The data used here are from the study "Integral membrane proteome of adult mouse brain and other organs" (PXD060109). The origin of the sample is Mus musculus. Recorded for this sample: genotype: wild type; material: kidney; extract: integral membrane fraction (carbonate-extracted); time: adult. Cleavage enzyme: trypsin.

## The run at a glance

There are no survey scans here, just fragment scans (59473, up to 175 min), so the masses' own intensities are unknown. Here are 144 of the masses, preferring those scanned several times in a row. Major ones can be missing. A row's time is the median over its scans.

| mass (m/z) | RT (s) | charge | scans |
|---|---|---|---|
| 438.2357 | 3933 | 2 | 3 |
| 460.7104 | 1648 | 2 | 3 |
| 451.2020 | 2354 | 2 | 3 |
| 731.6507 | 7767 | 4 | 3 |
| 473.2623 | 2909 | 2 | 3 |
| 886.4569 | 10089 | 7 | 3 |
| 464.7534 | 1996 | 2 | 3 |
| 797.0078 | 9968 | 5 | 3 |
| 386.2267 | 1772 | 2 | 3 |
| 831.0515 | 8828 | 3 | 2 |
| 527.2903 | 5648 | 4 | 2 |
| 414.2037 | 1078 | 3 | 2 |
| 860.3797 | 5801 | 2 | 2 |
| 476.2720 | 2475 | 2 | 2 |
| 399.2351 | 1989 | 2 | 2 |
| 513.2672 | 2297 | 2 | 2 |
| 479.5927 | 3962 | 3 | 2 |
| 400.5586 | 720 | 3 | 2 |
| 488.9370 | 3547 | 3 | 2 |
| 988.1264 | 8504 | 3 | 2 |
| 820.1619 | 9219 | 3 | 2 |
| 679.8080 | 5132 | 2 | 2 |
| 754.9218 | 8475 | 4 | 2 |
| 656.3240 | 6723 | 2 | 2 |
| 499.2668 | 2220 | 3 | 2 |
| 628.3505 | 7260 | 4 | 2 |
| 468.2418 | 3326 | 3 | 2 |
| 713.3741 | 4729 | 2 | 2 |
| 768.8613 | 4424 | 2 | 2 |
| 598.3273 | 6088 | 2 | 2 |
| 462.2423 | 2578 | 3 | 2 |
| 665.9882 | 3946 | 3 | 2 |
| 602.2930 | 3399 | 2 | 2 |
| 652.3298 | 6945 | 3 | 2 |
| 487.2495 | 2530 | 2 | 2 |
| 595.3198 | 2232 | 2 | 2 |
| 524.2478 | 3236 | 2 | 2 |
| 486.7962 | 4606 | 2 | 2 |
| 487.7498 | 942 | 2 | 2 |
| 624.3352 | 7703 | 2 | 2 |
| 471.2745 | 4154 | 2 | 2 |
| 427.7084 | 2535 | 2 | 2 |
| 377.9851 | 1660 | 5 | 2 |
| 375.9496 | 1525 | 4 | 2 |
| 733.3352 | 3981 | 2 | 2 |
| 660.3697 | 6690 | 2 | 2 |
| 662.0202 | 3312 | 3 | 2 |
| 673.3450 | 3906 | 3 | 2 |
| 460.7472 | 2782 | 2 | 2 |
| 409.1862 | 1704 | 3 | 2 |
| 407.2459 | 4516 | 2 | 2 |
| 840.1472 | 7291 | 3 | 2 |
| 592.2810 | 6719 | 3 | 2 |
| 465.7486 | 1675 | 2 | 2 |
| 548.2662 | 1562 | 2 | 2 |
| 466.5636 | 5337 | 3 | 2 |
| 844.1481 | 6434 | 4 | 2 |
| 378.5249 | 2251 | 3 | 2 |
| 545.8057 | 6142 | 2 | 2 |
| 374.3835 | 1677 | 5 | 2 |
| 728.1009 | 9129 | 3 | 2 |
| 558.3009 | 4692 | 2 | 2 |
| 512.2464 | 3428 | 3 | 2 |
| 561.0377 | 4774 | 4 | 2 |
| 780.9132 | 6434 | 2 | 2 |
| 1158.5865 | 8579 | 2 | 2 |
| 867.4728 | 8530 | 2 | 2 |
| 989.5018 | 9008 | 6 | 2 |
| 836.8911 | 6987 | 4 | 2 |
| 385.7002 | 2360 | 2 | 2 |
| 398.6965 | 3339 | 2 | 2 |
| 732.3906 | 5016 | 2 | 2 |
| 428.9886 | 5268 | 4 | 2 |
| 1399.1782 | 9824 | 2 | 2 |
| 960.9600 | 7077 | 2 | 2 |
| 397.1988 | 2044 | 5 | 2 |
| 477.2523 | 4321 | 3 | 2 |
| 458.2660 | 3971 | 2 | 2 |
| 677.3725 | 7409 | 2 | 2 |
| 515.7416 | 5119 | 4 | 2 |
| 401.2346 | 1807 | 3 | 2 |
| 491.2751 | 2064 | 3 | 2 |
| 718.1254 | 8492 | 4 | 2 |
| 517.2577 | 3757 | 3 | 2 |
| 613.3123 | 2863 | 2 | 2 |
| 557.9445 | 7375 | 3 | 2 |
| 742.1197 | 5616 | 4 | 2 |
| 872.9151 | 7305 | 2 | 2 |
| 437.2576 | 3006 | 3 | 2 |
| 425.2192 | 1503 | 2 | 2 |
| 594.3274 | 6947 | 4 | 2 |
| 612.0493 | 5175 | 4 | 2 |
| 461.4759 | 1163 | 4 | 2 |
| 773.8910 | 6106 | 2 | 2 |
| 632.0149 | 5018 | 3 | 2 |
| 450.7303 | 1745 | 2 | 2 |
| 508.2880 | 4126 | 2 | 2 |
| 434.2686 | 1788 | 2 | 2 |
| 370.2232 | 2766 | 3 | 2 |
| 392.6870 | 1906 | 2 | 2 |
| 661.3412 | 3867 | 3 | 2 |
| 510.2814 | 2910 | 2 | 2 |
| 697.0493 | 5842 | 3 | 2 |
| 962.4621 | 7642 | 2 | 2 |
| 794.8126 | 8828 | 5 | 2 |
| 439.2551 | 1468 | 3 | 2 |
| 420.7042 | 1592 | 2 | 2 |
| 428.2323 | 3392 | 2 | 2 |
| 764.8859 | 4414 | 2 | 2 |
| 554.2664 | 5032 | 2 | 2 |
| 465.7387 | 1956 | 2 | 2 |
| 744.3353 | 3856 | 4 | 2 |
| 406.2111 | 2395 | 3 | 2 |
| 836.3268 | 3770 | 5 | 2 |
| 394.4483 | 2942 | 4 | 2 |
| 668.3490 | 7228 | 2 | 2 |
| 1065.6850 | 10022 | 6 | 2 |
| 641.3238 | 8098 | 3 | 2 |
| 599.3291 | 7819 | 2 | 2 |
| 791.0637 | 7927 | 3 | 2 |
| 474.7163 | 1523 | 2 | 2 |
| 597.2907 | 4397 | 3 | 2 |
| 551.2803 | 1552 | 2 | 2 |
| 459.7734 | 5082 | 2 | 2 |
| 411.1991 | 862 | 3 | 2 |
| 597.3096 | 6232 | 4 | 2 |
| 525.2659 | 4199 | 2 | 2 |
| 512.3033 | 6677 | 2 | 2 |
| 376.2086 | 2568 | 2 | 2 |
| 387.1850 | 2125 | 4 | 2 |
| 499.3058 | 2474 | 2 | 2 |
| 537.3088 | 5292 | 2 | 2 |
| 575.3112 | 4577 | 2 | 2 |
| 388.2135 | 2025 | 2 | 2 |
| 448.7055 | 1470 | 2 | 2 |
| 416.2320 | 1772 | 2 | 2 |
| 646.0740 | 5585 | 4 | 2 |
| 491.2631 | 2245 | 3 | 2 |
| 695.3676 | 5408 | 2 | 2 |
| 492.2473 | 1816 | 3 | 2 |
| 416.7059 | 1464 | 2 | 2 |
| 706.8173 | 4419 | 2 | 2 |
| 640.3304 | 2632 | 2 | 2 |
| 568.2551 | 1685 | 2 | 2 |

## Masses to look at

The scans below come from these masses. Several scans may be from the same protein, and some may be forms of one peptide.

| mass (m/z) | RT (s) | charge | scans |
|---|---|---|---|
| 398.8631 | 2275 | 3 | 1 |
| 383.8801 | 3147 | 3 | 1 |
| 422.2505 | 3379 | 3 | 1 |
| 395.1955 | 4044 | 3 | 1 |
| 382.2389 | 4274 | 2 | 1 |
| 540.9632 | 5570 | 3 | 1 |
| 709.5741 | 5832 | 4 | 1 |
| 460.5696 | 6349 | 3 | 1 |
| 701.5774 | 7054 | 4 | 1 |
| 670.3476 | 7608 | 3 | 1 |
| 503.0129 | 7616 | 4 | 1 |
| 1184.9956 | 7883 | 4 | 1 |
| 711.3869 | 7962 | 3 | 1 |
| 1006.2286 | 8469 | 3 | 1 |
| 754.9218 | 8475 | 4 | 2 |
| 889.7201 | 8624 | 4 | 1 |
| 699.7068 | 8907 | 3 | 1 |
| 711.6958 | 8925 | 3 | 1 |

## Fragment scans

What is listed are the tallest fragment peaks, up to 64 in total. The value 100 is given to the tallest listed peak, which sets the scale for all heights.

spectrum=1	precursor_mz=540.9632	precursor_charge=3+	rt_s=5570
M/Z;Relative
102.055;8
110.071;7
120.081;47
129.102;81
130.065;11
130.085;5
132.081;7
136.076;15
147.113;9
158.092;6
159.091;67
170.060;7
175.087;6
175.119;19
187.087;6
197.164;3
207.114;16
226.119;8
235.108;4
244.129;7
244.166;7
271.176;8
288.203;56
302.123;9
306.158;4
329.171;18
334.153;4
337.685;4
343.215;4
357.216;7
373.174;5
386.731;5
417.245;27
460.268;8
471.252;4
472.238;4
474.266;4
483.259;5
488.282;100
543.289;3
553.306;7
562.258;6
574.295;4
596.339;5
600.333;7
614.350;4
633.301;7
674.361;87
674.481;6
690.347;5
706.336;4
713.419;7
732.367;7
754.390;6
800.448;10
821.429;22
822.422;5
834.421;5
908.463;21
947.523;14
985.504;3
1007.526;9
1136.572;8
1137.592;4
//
Peak labels:
y1 +R: 175.12
y2 +L: 288.20
y3 +E: 417.25
y4 +A: 488.28
y5 +W: 674.36
y5(2+): 337.69
y6 +F: 821.43
y7 +S: 908.46
y8 +V: 1007.53
y9 +E: 1136.57
y11(2+) +DK: 690.35
y12(2+) +K: 754.39
b3 +LKD: 357.22
b5 +KE: 614.35
b6 +V: 713.42
b7 +S: 800.45
b8 +F: 947.52
b8(2+): 474.27
y1-NH3: 158.09
y2-NH3: 271.18
y4-NH3: 471.25
y5-NH3(2+): 329.17
b5-H2O: 596.34
SF-CO internal: 207.11
SF internal: 235.11
KD internal: 244.13
FW-CO internal: 306.16
FW internal: 334.15
DKE internal: 373.17
DKEV internal: 472.24
imm(E): 102.06
imm(F): 120.08
imm(W): 159.09
Match: LKDKEVSFWAELR (0.99)
Protein: Carboxylesterase 1D (Ces1d, Q8VCT4)

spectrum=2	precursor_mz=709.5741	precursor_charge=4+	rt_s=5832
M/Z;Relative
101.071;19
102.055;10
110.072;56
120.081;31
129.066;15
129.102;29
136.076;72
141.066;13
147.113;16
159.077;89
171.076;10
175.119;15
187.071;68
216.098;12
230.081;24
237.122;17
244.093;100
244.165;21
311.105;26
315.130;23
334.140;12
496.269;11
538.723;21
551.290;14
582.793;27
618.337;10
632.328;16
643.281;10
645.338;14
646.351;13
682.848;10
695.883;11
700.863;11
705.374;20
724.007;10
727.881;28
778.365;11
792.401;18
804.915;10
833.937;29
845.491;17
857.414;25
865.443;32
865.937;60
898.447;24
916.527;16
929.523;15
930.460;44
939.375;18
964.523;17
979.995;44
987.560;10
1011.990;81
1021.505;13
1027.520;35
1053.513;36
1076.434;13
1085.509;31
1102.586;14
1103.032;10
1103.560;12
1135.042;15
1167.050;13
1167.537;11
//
Peak labels:
y1 +K: 147.11
y2 +P: 244.17
y5 +AM[Oxidation]R: 618.34
y6 +S: 705.37
y11(2+): 646.35
y12(2+) +Y: 727.88
y13(2+) +E: 792.40
y14(2+) +F: 865.94
y15(2+) +E: 930.46
y16(2+) +Y: 1011.99
y17(2+) +M[Oxidation]: 1085.51
y17(3+): 724.01
y18(2+) +Y: 1167.05
y18(3+): 778.37
b2 +DA: 187.07
b3 +G: 244.09
b4 +A: 315.13
y1-H2O: 129.10
y9-NH3: 1021.51
y12-CH4SO(2+): 695.88
y14-CH4SO(2+): 833.94
y16-CH4SO(2+): 980.00
y17-CH4SO(2+): 1053.51
y18-CH4SO(2+): 1135.04
a2: 159.08
a3: 216.10
AG-CO internal: 101.07
AG internal: 129.07
YM[Oxidation] internal: 311.11
imm(E): 102.06
imm(F): 120.08
imm(Y): 136.08
Match: DAGASTYM[Oxidation]YEFEYRPSFVSAM[Oxidation]RPK (0.99)
Protein: Carboxylesterase 1D (Ces1d, Q8VCT4)
Apparently also in the isolation window: RDYPLPDVAHVTMLSASQK, 3+, precursor 710.03. Ions: b5 645.34, b7 857.41, y8 865.44, b9 1027.52

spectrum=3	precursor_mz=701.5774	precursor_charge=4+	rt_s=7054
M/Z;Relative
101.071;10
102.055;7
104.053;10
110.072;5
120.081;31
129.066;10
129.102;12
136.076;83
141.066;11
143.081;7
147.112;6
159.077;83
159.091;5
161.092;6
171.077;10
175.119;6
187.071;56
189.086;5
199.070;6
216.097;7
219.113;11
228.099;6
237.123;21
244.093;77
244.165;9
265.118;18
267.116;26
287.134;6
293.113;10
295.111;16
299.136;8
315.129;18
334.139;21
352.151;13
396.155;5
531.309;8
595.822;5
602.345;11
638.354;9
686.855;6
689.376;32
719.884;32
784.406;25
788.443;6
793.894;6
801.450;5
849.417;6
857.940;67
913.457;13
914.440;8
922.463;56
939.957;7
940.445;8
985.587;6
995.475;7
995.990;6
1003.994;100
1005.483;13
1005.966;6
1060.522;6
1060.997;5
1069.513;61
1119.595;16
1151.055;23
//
Compared with scan 2, this peptide measures about 31.99 Da lighter. The peaks in common include scan 2's b2, b3, b4, y1 and y2. Moved by the same mass, divided by the ion's charge: scan 2's y17(2+) to 1069.51, y18(2+) to 1151.06.
Peak labels:
y1 +K: 147.11
y2 +P: 244.17
y4 +MR: 531.31
y5 +A: 602.35
y6 +S: 689.38
y7 +V: 788.44
y10 +PSF: 1119.60
y11(2+) +R: 638.35
y12(2+) +Y: 719.88
y13(2+) +E: 784.41
y14(2+) +F: 857.94
y15(2+) +E: 922.46
y16(2+) +Y: 1003.99
y17(2+) +M: 1069.51
y18(2+) +Y: 1151.06
b2 +DA: 187.07
b3 +G: 244.09
b4 +A: 315.13
y1-H2O: 129.10
y15-H2O(2+): 913.46
y16-NH3(2+): 995.48
y17-NH3(2+): 1061.00
a2: 159.08
a3: 216.10
a4: 287.13
AG-CO internal: 101.07
AG internal: 129.07
ST-CO internal: 161.09
ST-H2O internal: 171.08
ST internal: 189.09
TY-CO internal: 237.12
TY internal: 265.12
YM-CO internal: 267.12
YE internal: 293.11
YM internal: 295.11
STY-H2O internal: 334.14
STY internal: 352.15
imm(E): 102.06
imm(M): 104.05
imm(F): 120.08
imm(Y): 136.08
Match: DAGASTYMYEFEYRPSFVSAMRPK (0.99)
Protein: Carboxylesterase 1D (Ces1d, Q8VCT4)

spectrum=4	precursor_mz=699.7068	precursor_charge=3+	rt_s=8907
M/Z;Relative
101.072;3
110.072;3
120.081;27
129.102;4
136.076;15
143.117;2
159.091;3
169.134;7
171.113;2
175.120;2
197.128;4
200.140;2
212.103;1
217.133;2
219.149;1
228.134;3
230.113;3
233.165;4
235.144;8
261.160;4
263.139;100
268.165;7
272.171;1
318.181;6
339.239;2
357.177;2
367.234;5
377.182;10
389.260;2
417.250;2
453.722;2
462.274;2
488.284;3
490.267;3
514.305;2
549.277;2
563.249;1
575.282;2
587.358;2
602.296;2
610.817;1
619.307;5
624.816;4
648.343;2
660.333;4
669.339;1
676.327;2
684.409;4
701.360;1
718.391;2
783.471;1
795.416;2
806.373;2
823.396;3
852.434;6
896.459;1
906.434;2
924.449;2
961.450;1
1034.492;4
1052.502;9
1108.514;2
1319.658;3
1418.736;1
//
Peak labels:
b2 +YV: 263.14
b3 +N: 377.18
b4 +L: 490.27
b5 +E: 619.31
b6 +G: 676.33
b7 +F: 823.40
b8 +T: 924.45
b9 +Q: 1052.50
b12 +PVA: 1319.66
b13 +V: 1418.74
b7-NH3: 806.37
b8-H2O: 906.43
b9-H2O: 1034.49
a2: 235.14
VA-CO internal: 143.12
PV-CO internal: 169.13
VA internal: 171.11
PV internal: 197.13
NL-CO internal: 200.14
TQ-H2O internal: 212.10
NL internal: 228.13
TQ internal: 230.11
FL-CO internal: 233.17
FL internal: 261.16
PVA internal: 268.17
AVF internal: 318.18
NLE internal: 357.18
PVAV internal: 367.23
VAVF internal: 417.25
PVAVF internal: 514.31
imm(Q): 101.07
imm(F): 120.08
imm(Y): 136.08
Match: YVNLEGFTQPVAVFLGVPF (0.99)
Protein: Carboxylesterase 1D (Ces1d, Q8VCT4)

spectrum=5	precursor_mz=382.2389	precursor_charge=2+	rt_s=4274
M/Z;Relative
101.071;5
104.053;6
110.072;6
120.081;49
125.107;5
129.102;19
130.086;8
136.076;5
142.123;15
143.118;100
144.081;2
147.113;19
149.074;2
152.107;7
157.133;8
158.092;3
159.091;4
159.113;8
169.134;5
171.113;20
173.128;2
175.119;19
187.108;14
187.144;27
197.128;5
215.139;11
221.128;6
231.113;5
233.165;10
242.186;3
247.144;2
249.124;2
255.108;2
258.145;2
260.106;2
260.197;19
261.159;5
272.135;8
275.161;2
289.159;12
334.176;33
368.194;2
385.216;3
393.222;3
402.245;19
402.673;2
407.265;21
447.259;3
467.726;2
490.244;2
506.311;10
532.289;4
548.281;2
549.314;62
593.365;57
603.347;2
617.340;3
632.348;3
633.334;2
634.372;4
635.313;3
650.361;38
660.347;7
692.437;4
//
Peak labels:
y1 +K: 147.11
y2 +L: 260.20
y3 +F: 407.27
y5 +SV: 593.37
y6 +V: 692.44
b2 +AV: 171.11
b3 +S: 258.15
y1-H2O: 129.10
y1-NH3: 130.09
y2-H2O: 242.19
a2: 143.12
VS-CO internal: 159.11
VS internal: 187.11
FL-CO internal: 233.17
VF internal: 247.14
FL internal: 261.16
SVF internal: 334.18
SVFL internal: 447.26
imm(F): 120.08
Match: AVSVFLK (0.90)
Protein: Proton-coupled zinc antiporter SLC30A9, mitochondrial (Slc30a9, Q5IRJ6)

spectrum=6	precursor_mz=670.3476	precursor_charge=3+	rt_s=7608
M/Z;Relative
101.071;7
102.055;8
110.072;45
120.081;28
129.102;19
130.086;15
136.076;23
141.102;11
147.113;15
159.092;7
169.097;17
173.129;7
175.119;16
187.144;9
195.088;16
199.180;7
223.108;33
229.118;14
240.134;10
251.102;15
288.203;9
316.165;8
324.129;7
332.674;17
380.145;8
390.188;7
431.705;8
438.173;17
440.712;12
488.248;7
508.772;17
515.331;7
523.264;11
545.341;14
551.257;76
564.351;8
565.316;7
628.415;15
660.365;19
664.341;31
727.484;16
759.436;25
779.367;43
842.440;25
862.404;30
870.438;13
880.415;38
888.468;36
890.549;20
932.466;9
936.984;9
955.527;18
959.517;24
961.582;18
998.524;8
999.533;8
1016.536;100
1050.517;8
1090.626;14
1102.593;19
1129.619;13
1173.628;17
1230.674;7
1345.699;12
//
Peak labels:
y1 +K: 147.11
y4 +RLE: 545.34
y5 +D: 660.37
y6 +V: 759.44
y8 +AE: 959.52
y9 +G: 1016.54
y9(2+): 508.77
y10 +L: 1129.62
y10(2+): 565.32
y11 +T: 1230.67
y12 +D: 1345.70
b2 +HG: 195.09
b3 +E: 324.13
b4 +N: 438.17
b5 +I: 551.26
b6 +I: 664.34
b6(2+): 332.67
b7 +D: 779.37
b7(2+): 390.19
b8 +T: 880.42
b8(2+): 440.71
b10 +LG: 1050.52
y1-H2O: 129.10
y1-NH3: 130.09
y9-H2O: 998.52
b8-H2O: 862.40
b8-H2O(2+): 431.71
b9-H2O(2+): 488.25
a5: 523.26
ID internal: 229.12
imm(E): 102.06
imm(H): 110.07
y9-H2O isotope: 999.53
Match: HGENIIDTLGAEVDRLEK (0.99)
Protein: Proton-coupled zinc antiporter SLC30A9, mitochondrial (Slc30a9, Q5IRJ6)

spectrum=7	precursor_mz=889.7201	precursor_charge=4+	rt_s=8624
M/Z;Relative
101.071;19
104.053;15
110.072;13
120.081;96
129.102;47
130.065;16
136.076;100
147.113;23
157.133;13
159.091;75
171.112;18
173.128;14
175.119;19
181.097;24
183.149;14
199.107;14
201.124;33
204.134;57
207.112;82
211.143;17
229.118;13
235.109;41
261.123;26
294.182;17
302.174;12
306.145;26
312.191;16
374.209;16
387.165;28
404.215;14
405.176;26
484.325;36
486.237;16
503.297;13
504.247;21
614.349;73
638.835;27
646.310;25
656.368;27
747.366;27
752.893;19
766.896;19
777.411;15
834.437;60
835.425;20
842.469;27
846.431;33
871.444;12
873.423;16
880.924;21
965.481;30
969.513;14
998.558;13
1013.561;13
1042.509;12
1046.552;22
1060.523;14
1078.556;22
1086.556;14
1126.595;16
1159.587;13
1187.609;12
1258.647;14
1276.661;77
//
Peak labels:
y1 +K: 147.11
y2 +G: 204.13
y4 +AE: 404.22
y6 +PL: 614.35
y7 +Y: 777.41
y8 +G: 834.44
y9 +M: 965.48
y10 +L: 1078.56
y12 +PT: 1276.66
y12(2+): 638.84
b2 +SF: 235.11
y1-H2O: 129.10
y12-H2O: 1258.65
y21-H2O(2+): 1187.61
b4-H2O: 405.18
b5-H2O: 504.25
a2: 207.11
GI internal: 171.11
TV-CO internal: 173.13
PT-H2O internal: 181.10
IP-CO internal: 183.15
PT internal: 199.11
TV internal: 201.12
IP internal: 211.14
PY internal: 261.12
IPT-H2O internal: 294.18
IPT internal: 312.19
PYI internal: 374.21
imm(Q): 101.07
imm(M): 104.05
imm(F): 120.08
imm(Y): 136.08
imm(W): 159.09
Match: SFSTVPYIVGINKQEFGWIIPTLMGYPLAEGK (0.90)
Protein: Carboxylesterase 1D (Ces1d, Q8VCT4)

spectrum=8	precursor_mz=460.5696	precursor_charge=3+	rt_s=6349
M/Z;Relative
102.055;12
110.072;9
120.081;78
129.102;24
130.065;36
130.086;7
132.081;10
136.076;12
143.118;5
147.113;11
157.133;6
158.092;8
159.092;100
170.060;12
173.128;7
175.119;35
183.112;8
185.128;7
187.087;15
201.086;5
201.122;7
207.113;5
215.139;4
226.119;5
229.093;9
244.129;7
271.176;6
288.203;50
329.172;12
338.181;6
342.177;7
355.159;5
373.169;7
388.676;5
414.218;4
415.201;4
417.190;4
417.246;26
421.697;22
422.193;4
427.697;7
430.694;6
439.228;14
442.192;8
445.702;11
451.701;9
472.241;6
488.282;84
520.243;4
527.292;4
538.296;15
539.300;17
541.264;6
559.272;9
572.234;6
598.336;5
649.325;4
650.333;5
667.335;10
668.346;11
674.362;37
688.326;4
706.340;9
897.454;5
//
Relative to scan 1, this peptide measures about 241.18 Da lighter. The peaks in common include that scan's y1, y2, y3, y4 and y5. Moved by the same mass: that scan's b5 to 373.17 (b3 here), b6 to 472.24 (b4 here), b7 to 559.27 (b5 here), b8 to 706.34 (b6 here).
Peak labels:
y1 +R: 175.12
y2 +L: 288.20
y3 +E: 417.25
y4 +A: 488.28
y5 +W: 674.36
b2 +DK: 244.13
b3 +E: 373.17
b3(2+): 187.09
b4 +V: 472.24
b5 +S: 559.27
b6 +F: 706.34
y1-NH3: 158.09
y2-NH3: 271.18
y5-NH3(2+): 329.17
b2-H2O: 226.12
b3-H2O: 355.16
b5-H2O: 541.26
b6-H2O: 688.33
AE internal: 201.09
imm(E): 102.06
imm(F): 120.08
imm(W): 159.09
Match: DKEVSFWAELR (0.99)
Protein: Carboxylesterase 1D (Ces1d, Q8VCT4)

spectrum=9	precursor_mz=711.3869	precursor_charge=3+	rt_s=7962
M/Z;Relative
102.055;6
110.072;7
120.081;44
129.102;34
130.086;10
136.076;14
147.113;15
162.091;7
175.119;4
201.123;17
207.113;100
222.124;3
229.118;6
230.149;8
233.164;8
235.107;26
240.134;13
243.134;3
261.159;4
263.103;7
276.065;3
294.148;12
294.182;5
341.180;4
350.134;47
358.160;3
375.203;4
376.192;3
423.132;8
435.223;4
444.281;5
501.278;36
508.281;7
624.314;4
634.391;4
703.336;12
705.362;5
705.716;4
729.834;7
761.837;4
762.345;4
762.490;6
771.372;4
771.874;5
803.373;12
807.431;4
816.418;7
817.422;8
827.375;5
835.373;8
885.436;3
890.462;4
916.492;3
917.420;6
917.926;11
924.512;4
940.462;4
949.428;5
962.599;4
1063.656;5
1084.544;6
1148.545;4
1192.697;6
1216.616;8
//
Peak labels:
y1 +K: 147.11
y2 +F: 294.18
y4(2+) +NL: 261.16
y5 +L: 634.39
y6 +K: 762.49
y8 +SL: 962.60
y9 +T: 1063.66
y10 +E: 1192.70
b2 +[Gln->pyro-Glu]-QK: 240.13
b3 +T: 341.18
b7: 827.38
b8 +L: 940.46
y1-H2O: 129.10
y1-NH3: 130.09
b2-H2O: 222.12
b3-H2O(2+): 162.09
prec-NH3(3+): 705.72
DEL internal: 358.16
imm(E): 102.06
imm(F): 120.08
Match: [Gln->pyro-Glu]-QKTEDELLETSLKLNLFK (0.99)
Protein: Carboxylesterase 1D (Ces1d, Q8VCT4)
Apparently also in the isolation window: LFNLVHQAYEVLSDPQTR, 3+, precursor 710.70. Ions: y1 175.12, b3 375.20, y4 501.28, y6 703.34, y7 816.42

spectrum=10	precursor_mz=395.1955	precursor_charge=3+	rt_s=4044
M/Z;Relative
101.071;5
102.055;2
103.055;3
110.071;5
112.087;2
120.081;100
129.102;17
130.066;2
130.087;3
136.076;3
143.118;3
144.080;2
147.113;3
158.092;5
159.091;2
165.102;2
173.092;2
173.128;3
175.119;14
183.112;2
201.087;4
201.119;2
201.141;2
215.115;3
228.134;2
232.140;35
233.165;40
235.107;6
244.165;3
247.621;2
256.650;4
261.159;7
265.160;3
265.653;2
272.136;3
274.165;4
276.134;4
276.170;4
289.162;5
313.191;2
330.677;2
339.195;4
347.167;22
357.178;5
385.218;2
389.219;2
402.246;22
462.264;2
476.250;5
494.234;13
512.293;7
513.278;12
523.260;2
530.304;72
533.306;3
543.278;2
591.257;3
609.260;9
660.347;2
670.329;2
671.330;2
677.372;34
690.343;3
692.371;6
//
Peak labels:
y1 +R: 175.12
y2 +G: 232.14
y3 +D: 347.17
y4 +F: 494.23
y4(2+): 247.62
y5 +D: 609.26
b2 +FK: 276.17
b4 +AE: 476.25
b6 +VD: 690.34
y1-NH3: 158.09
y2-NH3: 215.12
b3-H2O(2+): 165.10
imm(E): 102.06
imm(R-NH3): 112.09
imm(F): 120.08
Match: FKAEVDFDGR (0.99)
Protein: Proton-coupled zinc antiporter SLC30A9, mitochondrial (Slc30a9, Q5IRJ6)

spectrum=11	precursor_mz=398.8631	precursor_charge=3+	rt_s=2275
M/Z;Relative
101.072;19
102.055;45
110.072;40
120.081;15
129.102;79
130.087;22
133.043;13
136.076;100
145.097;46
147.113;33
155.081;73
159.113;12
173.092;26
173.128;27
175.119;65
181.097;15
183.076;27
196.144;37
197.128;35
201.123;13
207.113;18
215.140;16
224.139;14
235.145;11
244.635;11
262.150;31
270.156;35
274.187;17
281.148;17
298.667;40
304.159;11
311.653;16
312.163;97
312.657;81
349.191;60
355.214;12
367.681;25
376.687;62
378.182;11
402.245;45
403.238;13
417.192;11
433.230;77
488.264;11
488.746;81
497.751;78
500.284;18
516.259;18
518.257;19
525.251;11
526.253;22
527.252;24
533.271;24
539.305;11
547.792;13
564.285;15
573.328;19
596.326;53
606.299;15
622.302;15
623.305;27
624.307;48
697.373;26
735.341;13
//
Peak labels:
y1 +R: 175.12
y2 +E: 304.16
y4(2+) +YR: 312.16
y5(2+) +E: 376.69
y6(2+) +I: 433.23
y7(2+) +E: 497.75
y8(2+) +A: 533.27
y4-NH3: 606.30
y5-NH3: 735.34
y5-H2O(2+): 367.68
y7-H2O(2+): 488.75
b2-H2O: 183.08
a1: 102.06
a2: 173.09
imm(Y): 136.08
Match: EAEIEYRER (0.99)
Protein: Proton-coupled zinc antiporter SLC30A9, mitochondrial (Slc30a9, Q5IRJ6)

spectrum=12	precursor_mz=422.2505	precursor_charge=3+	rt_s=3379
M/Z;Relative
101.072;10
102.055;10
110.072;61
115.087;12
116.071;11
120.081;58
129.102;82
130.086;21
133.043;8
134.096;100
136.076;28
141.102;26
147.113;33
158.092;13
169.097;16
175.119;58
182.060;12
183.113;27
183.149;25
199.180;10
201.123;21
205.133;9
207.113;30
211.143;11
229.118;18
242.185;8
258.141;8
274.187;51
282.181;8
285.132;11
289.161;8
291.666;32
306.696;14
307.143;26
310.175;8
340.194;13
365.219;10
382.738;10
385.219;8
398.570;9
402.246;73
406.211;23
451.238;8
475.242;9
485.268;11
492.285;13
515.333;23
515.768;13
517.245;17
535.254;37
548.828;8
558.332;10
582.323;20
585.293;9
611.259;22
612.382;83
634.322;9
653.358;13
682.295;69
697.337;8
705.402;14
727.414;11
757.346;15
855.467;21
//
Peak labels:
y1 +R: 175.12
y2 +V: 274.19
y3 +Q: 402.25
y4 +L: 515.33
y5 +P: 612.38
y5(2+): 306.70
y6 +D: 727.41
y7 +Q: 855.47
y8(2+) +K: 492.29
y9(2+) +L: 548.83
y10(3+) +P: 398.57
b2 +AP: 169.10
b3 +L: 282.18
b6 +KQD: 653.36
y1-NH3: 158.09
y3-NH3: 385.22
a2: 141.10
LKQD internal: 485.27
PLKQD internal: 582.32
imm(Q): 101.07
Match: APLKQDPLQVR (0.99)
Protein: Proton-coupled zinc antiporter SLC30A9, mitochondrial (Slc30a9, Q5IRJ6)

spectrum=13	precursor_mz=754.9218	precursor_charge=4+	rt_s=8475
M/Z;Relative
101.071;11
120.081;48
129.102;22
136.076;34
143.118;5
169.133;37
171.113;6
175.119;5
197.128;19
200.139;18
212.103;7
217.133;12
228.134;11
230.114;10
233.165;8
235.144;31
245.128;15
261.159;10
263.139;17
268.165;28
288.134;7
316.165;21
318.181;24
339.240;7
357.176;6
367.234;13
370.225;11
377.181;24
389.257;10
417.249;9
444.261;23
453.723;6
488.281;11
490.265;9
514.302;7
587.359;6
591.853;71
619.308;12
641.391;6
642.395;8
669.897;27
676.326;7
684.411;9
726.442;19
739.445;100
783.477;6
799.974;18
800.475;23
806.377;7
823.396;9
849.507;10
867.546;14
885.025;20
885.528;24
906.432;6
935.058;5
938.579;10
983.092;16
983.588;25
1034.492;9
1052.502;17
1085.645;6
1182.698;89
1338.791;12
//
Against scan 4, the neutral mass is about 919.56 Da heavier. The peaks in common include scan 4's b2, b3, b4, b5, b6, b7 and b9.
Peak labels:
y1 +R: 175.12
y6: 642.40
y7 +P: 739.45
y7(2+): 370.23
y8 +K: 867.55
y9 +A: 938.58
y10 +F: 1085.65
y11 +P: 1182.70
y11(2+): 591.85
y12(2+) +V: 641.39
y13 +G: 1338.79
y13(2+): 669.90
y14(2+) +L: 726.44
y15(2+) +F: 799.97
y16(2+) +V: 849.51
y17(2+) +A: 885.03
y19(2+) +PV: 983.09
b2 +YV: 263.14
b3 +N: 377.18
b4 +L: 490.27
b5 +E: 619.31
b6 +G: 676.33
b7 +F: 823.40
b9 +TQ: 1052.50
b2-H2O: 245.13
b7-NH3: 806.38
b8-H2O: 906.43
b9-H2O: 1034.49
a2: 235.14
VA-CO internal: 143.12
PV-CO internal: 169.13
VA internal: 171.11
PV internal: 197.13
AK internal: 200.14
TQ-H2O internal: 212.10
NL internal: 228.13
TQ internal: 230.11
FL-CO internal: 233.17
FL internal: 261.16
PVA internal: 268.17
PFA internal: 316.17
AVF internal: 318.18
NLE internal: 357.18
PVAV internal: 367.23
VAVF internal: 417.25
PFAK internal: 444.26
PVAVF internal: 514.30
imm(Q): 101.07
imm(F): 120.08
imm(Y): 136.08
y15(2+) isotope: 800.48
y17(2+) isotope: 885.53
y19(2+) isotope: 983.59
Match: YVNLEGFTQPVAVFLGVPFAKPPLGSLR (0.99)
Protein: Carboxylesterase 1D (Ces1d, Q8VCT4)

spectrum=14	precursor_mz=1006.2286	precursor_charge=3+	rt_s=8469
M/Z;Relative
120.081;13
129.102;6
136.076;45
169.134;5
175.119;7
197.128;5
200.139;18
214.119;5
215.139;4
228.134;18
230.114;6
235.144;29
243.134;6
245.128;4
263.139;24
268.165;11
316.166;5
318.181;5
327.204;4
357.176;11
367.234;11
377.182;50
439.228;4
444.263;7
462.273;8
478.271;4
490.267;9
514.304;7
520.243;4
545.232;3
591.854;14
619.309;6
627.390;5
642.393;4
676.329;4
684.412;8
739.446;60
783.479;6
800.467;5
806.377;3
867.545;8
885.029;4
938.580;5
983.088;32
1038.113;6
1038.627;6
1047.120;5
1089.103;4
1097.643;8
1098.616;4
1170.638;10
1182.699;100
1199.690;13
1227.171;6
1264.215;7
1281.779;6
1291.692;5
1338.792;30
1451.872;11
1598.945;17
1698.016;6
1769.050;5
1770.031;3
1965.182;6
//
The same neutral mass as scan 13, in a different charge state and at about the same time. The peaks in common include scan 13's y7, y8, y9, y11, y11(2+), y13, y17(2+) and y19(2+).
Peak labels:
y1 +R: 175.12
y6: 642.39
y7 +P: 739.45
y8 +K: 867.55
y9 +A: 938.58
y11 +PF: 1182.70
y11(2+): 591.85
y12 +V: 1281.78
y13 +G: 1338.79
y14 +L: 1451.87
y15 +F: 1598.95
y16 +V: 1698.02
y17 +A: 1769.05
y17(2+): 885.03
y19 +PV: 1965.18
y19(2+): 983.09
y20(2+) +Q: 1047.12
y21(2+) +T: 1097.64
y23(2+) +GF: 1199.69
y24(2+) +E: 1264.22
b2 +YV: 263.14
b3 +N: 377.18
b4 +L: 490.27
b5 +E: 619.31
b6 +G: 676.33
y20-H2O(2+): 1038.11
b2-H2O: 245.13
b7-NH3: 806.38
a2: 235.14
a4: 462.27
PV-CO internal: 169.13
PV internal: 197.13
AK internal: 200.14
VN internal: 214.12
LE-CO internal: 215.14
NL internal: 228.13
TQ internal: 230.11
LE internal: 243.13
PVA internal: 268.17
PFA internal: 316.17
AVF internal: 318.18
VNL internal: 327.20
NLE internal: 357.18
PVAV internal: 367.23
PFAK internal: 444.26
PVAVF internal: 514.30
PVAVFL internal: 627.39
imm(F): 120.08
imm(Y): 136.08
Match: YVNLEGFTQPVAVFLGVPFAKPPLGSLR (0.99)
Protein: Carboxylesterase 1D (Ces1d, Q8VCT4)

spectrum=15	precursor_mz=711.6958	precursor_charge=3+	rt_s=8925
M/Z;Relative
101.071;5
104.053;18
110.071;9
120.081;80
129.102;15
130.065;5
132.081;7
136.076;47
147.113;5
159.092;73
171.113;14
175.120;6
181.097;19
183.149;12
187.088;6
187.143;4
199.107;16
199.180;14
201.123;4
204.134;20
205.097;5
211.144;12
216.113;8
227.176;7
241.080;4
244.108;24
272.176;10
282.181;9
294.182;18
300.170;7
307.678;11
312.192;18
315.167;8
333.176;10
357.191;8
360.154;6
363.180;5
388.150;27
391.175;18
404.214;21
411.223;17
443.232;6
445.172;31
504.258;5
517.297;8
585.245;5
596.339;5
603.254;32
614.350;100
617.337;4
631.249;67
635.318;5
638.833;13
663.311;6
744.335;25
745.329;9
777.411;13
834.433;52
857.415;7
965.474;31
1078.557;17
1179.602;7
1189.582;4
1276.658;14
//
Compared with scan 7, the neutral mass is about 1422.79 Da lighter. The peaks in common include that scan's y4, y6, y7, y8, y9, y10, y12 and y12(2+).
Peak labels:
y1 +K: 147.11
y2 +G: 204.13
y3 +E: 333.18
y4 +A: 404.21
y5 +L: 517.30
y6 +P: 614.35
y6(2+): 307.68
y7 +Y: 777.41
y8 +G: 834.43
y9 +M: 965.47
y10 +L: 1078.56
y11 +T: 1179.60
y12 +P: 1276.66
y12(2+): 638.83
b2 +[Gln->pyro-Glu]-QE: 241.08
b3 +F: 388.15
b4 +G: 445.17
b5 +W: 631.25
b6 +I: 744.34
b7 +I: 857.42
y1-H2O: 129.10
y3-H2O: 315.17
y6-H2O: 596.34
a3: 360.15
a5: 603.25
PT-CO internal: 171.11
PT-H2O internal: 181.10
IP-CO internal: 183.15
PT internal: 199.11
II-CO internal: 199.18
FG internal: 205.10
IP internal: 211.14
GW-CO internal: 216.11
II internal: 227.18
GW internal: 244.11
WI-CO internal: 272.18
PLA internal: 282.18
IPT-H2O internal: 294.18
WI internal: 300.17
IPT internal: 312.19
GWI internal: 357.19
FGW internal: 391.18
PLAE internal: 411.22
PTLM internal: 443.23
FGWI internal: 504.26
PTLMGY internal: 663.31
imm(Q): 101.07
imm(M): 104.05
imm(F): 120.08
imm(Y): 136.08
imm(W): 159.09
Match: [Gln->pyro-Glu]-QEFGWIIPTLMGYPLAEGK (0.99)
Protein: Carboxylesterase 1D (Ces1d, Q8VCT4)

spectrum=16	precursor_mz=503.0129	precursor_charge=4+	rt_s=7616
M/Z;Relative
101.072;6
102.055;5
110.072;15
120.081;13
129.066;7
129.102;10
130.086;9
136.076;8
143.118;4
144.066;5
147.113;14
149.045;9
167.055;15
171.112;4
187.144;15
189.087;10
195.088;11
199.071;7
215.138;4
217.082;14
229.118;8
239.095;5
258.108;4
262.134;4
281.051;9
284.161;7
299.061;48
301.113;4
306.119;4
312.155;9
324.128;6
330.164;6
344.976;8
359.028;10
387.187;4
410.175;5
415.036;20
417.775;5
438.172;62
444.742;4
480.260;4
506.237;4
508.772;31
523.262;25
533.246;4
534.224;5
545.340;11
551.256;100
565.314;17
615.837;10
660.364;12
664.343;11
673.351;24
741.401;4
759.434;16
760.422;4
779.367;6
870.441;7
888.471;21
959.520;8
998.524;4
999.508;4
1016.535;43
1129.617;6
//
The same neutral mass as scan 6, in a different charge state and at about the same time. The peaks in common include scan 6's y4, y5, y6, y8, y9, y9(2+), y10 and y10(2+).
Peak labels:
y1 +K: 147.11
y4 +RLE: 545.34
y5 +D: 660.36
y6 +V: 759.43
y7 +E: 888.47
y7(2+): 444.74
y8 +A: 959.52
y8(2+): 480.26
y9 +G: 1016.54
y9(2+): 508.77
y10 +L: 1129.62
y10(2+): 565.31
y11(2+) +T: 615.84
y12(2+) +D: 673.35
b2 +HG: 195.09
b3 +E: 324.13
b4 +N: 438.17
b5 +I: 551.26
b6 +I: 664.34
b7 +D: 779.37
y1-H2O: 129.10
y1-NH3: 130.09
y9-H2O: 998.52
y9-NH3: 999.51
b3-H2O: 306.12
b5-H2O: 533.25
a4: 410.18
a5: 523.26
GA-CO internal: 101.07
GA internal: 129.07
LG-CO internal: 143.12
LG internal: 171.11
TL-CO internal: 187.14
DT-CO internal: 189.09
DT-H2O internal: 199.07
TL internal: 215.14
DT internal: 217.08
ID internal: 229.12
GAE internal: 258.11
GEN internal: 301.11
IDT-H2O internal: 312.16
IDT internal: 330.16
DTLG internal: 387.19
imm(E): 102.06
imm(H): 110.07
Match: HGENIIDTLGAEVDRLEK (0.99)
Protein: Proton-coupled zinc antiporter SLC30A9, mitochondrial (Slc30a9, Q5IRJ6)

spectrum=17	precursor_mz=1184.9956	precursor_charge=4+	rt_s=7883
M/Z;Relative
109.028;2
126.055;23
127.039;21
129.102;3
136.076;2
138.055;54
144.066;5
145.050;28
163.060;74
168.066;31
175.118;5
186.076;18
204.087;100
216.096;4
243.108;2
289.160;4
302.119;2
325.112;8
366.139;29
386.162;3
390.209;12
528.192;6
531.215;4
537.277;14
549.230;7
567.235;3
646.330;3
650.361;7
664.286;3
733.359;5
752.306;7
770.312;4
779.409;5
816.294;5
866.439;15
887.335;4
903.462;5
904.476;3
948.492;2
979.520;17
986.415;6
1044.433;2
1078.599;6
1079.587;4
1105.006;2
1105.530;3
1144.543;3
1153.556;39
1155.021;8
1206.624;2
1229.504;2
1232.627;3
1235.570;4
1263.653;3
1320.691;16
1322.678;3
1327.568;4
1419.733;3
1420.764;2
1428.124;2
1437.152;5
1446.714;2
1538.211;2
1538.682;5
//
Peak labels: nothing assigned
Match: not identified

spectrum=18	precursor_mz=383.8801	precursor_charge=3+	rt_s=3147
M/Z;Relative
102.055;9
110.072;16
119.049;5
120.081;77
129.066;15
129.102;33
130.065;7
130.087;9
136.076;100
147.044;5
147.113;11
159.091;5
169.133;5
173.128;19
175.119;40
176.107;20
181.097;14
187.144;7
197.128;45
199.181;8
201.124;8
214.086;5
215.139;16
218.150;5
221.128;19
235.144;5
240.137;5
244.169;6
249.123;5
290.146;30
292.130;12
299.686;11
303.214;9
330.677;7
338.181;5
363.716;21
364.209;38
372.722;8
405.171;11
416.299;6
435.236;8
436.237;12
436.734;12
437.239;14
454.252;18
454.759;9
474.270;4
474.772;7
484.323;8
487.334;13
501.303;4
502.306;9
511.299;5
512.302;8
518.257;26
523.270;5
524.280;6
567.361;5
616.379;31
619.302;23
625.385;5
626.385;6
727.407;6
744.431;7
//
Peak labels:
y1 +R: 175.12
y2 +K: 303.21
y3 +L: 416.30
y4 +A: 487.33
y4(2+): 244.17
y5 +E: 616.38
y6 +Q: 744.43
y6(2+): 372.72
y7(2+) +Y: 454.25
y5-H2O(2+): 299.69
y6-NH3: 727.41
y6-H2O(2+): 363.72
y6-NH3(2+): 364.21
a1: 102.06
a2: 215.14
imm(Y): 136.08
Match: EIYQEALKR (0.99)
Protein: Tetratricopeptide repeat protein 19, mitochondrial (Ttc19, Q8CC21)

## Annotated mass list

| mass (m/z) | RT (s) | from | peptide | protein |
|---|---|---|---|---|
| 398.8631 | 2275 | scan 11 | EAEIEYRER | Slc30a9 |
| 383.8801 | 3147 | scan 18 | EIYQEALKR | Ttc19 |
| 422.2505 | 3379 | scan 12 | APLKQDPLQVR | Slc30a9 |
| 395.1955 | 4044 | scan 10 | FKAEVDFDGR | Slc30a9 |
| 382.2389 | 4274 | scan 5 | AVSVFLK | Slc30a9 |
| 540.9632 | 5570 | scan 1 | LKDKEVSFWAELR | Ces1d |
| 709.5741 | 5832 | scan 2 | DAGASTYM[Oxidation]YEFEYRPSFVSAM[Oxidation]RPK | Ces1d |
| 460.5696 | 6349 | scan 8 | DKEVSFWAELR | Ces1d |
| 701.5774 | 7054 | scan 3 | DAGASTYMYEFEYRPSFVSAMRPK | Ces1d |
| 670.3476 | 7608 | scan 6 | HGENIIDTLGAEVDRLEK | Slc30a9 |
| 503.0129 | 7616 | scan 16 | HGENIIDTLGAEVDRLEK | Slc30a9 |
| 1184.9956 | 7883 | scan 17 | unknown | - |
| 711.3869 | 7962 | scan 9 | [Gln->pyro-Glu]-QKTEDELLETSLKLNLFK | Ces1d |
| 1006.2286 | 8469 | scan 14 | YVNLEGFTQPVAVFLGVPFAKPPLGSLR | Ces1d |
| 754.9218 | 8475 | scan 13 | YVNLEGFTQPVAVFLGVPFAKPPLGSLR | Ces1d |
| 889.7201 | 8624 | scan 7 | SFSTVPYIVGINKQEFGWIIPTLMGYPLAEGK | Ces1d |
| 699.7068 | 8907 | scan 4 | YVNLEGFTQPVAVFLGVPF | Ces1d |
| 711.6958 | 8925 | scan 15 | [Gln->pyro-Glu]-QEFGWIIPTLMGYPLAEGK | Ces1d |

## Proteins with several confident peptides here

- Scans 1, 2, 3, 4, 7, 8, 9, 13, 14 and 15: 8 peptides of Carboxylesterase 1D (Ces1d, Q8VCT4). These scans cover residues 37-64, 287-304, 339-370, 437-460 and 537-549 of its 565 residues.
- Scans 5, 6, 10, 11, 12 and 16: 5 peptides of Proton-coupled zinc antiporter SLC30A9, mitochondrial (Slc30a9, Q5IRJ6). These scans cover residues 100-110, 195-203, 227-233, 489-498 and 533-550 of its 567 residues.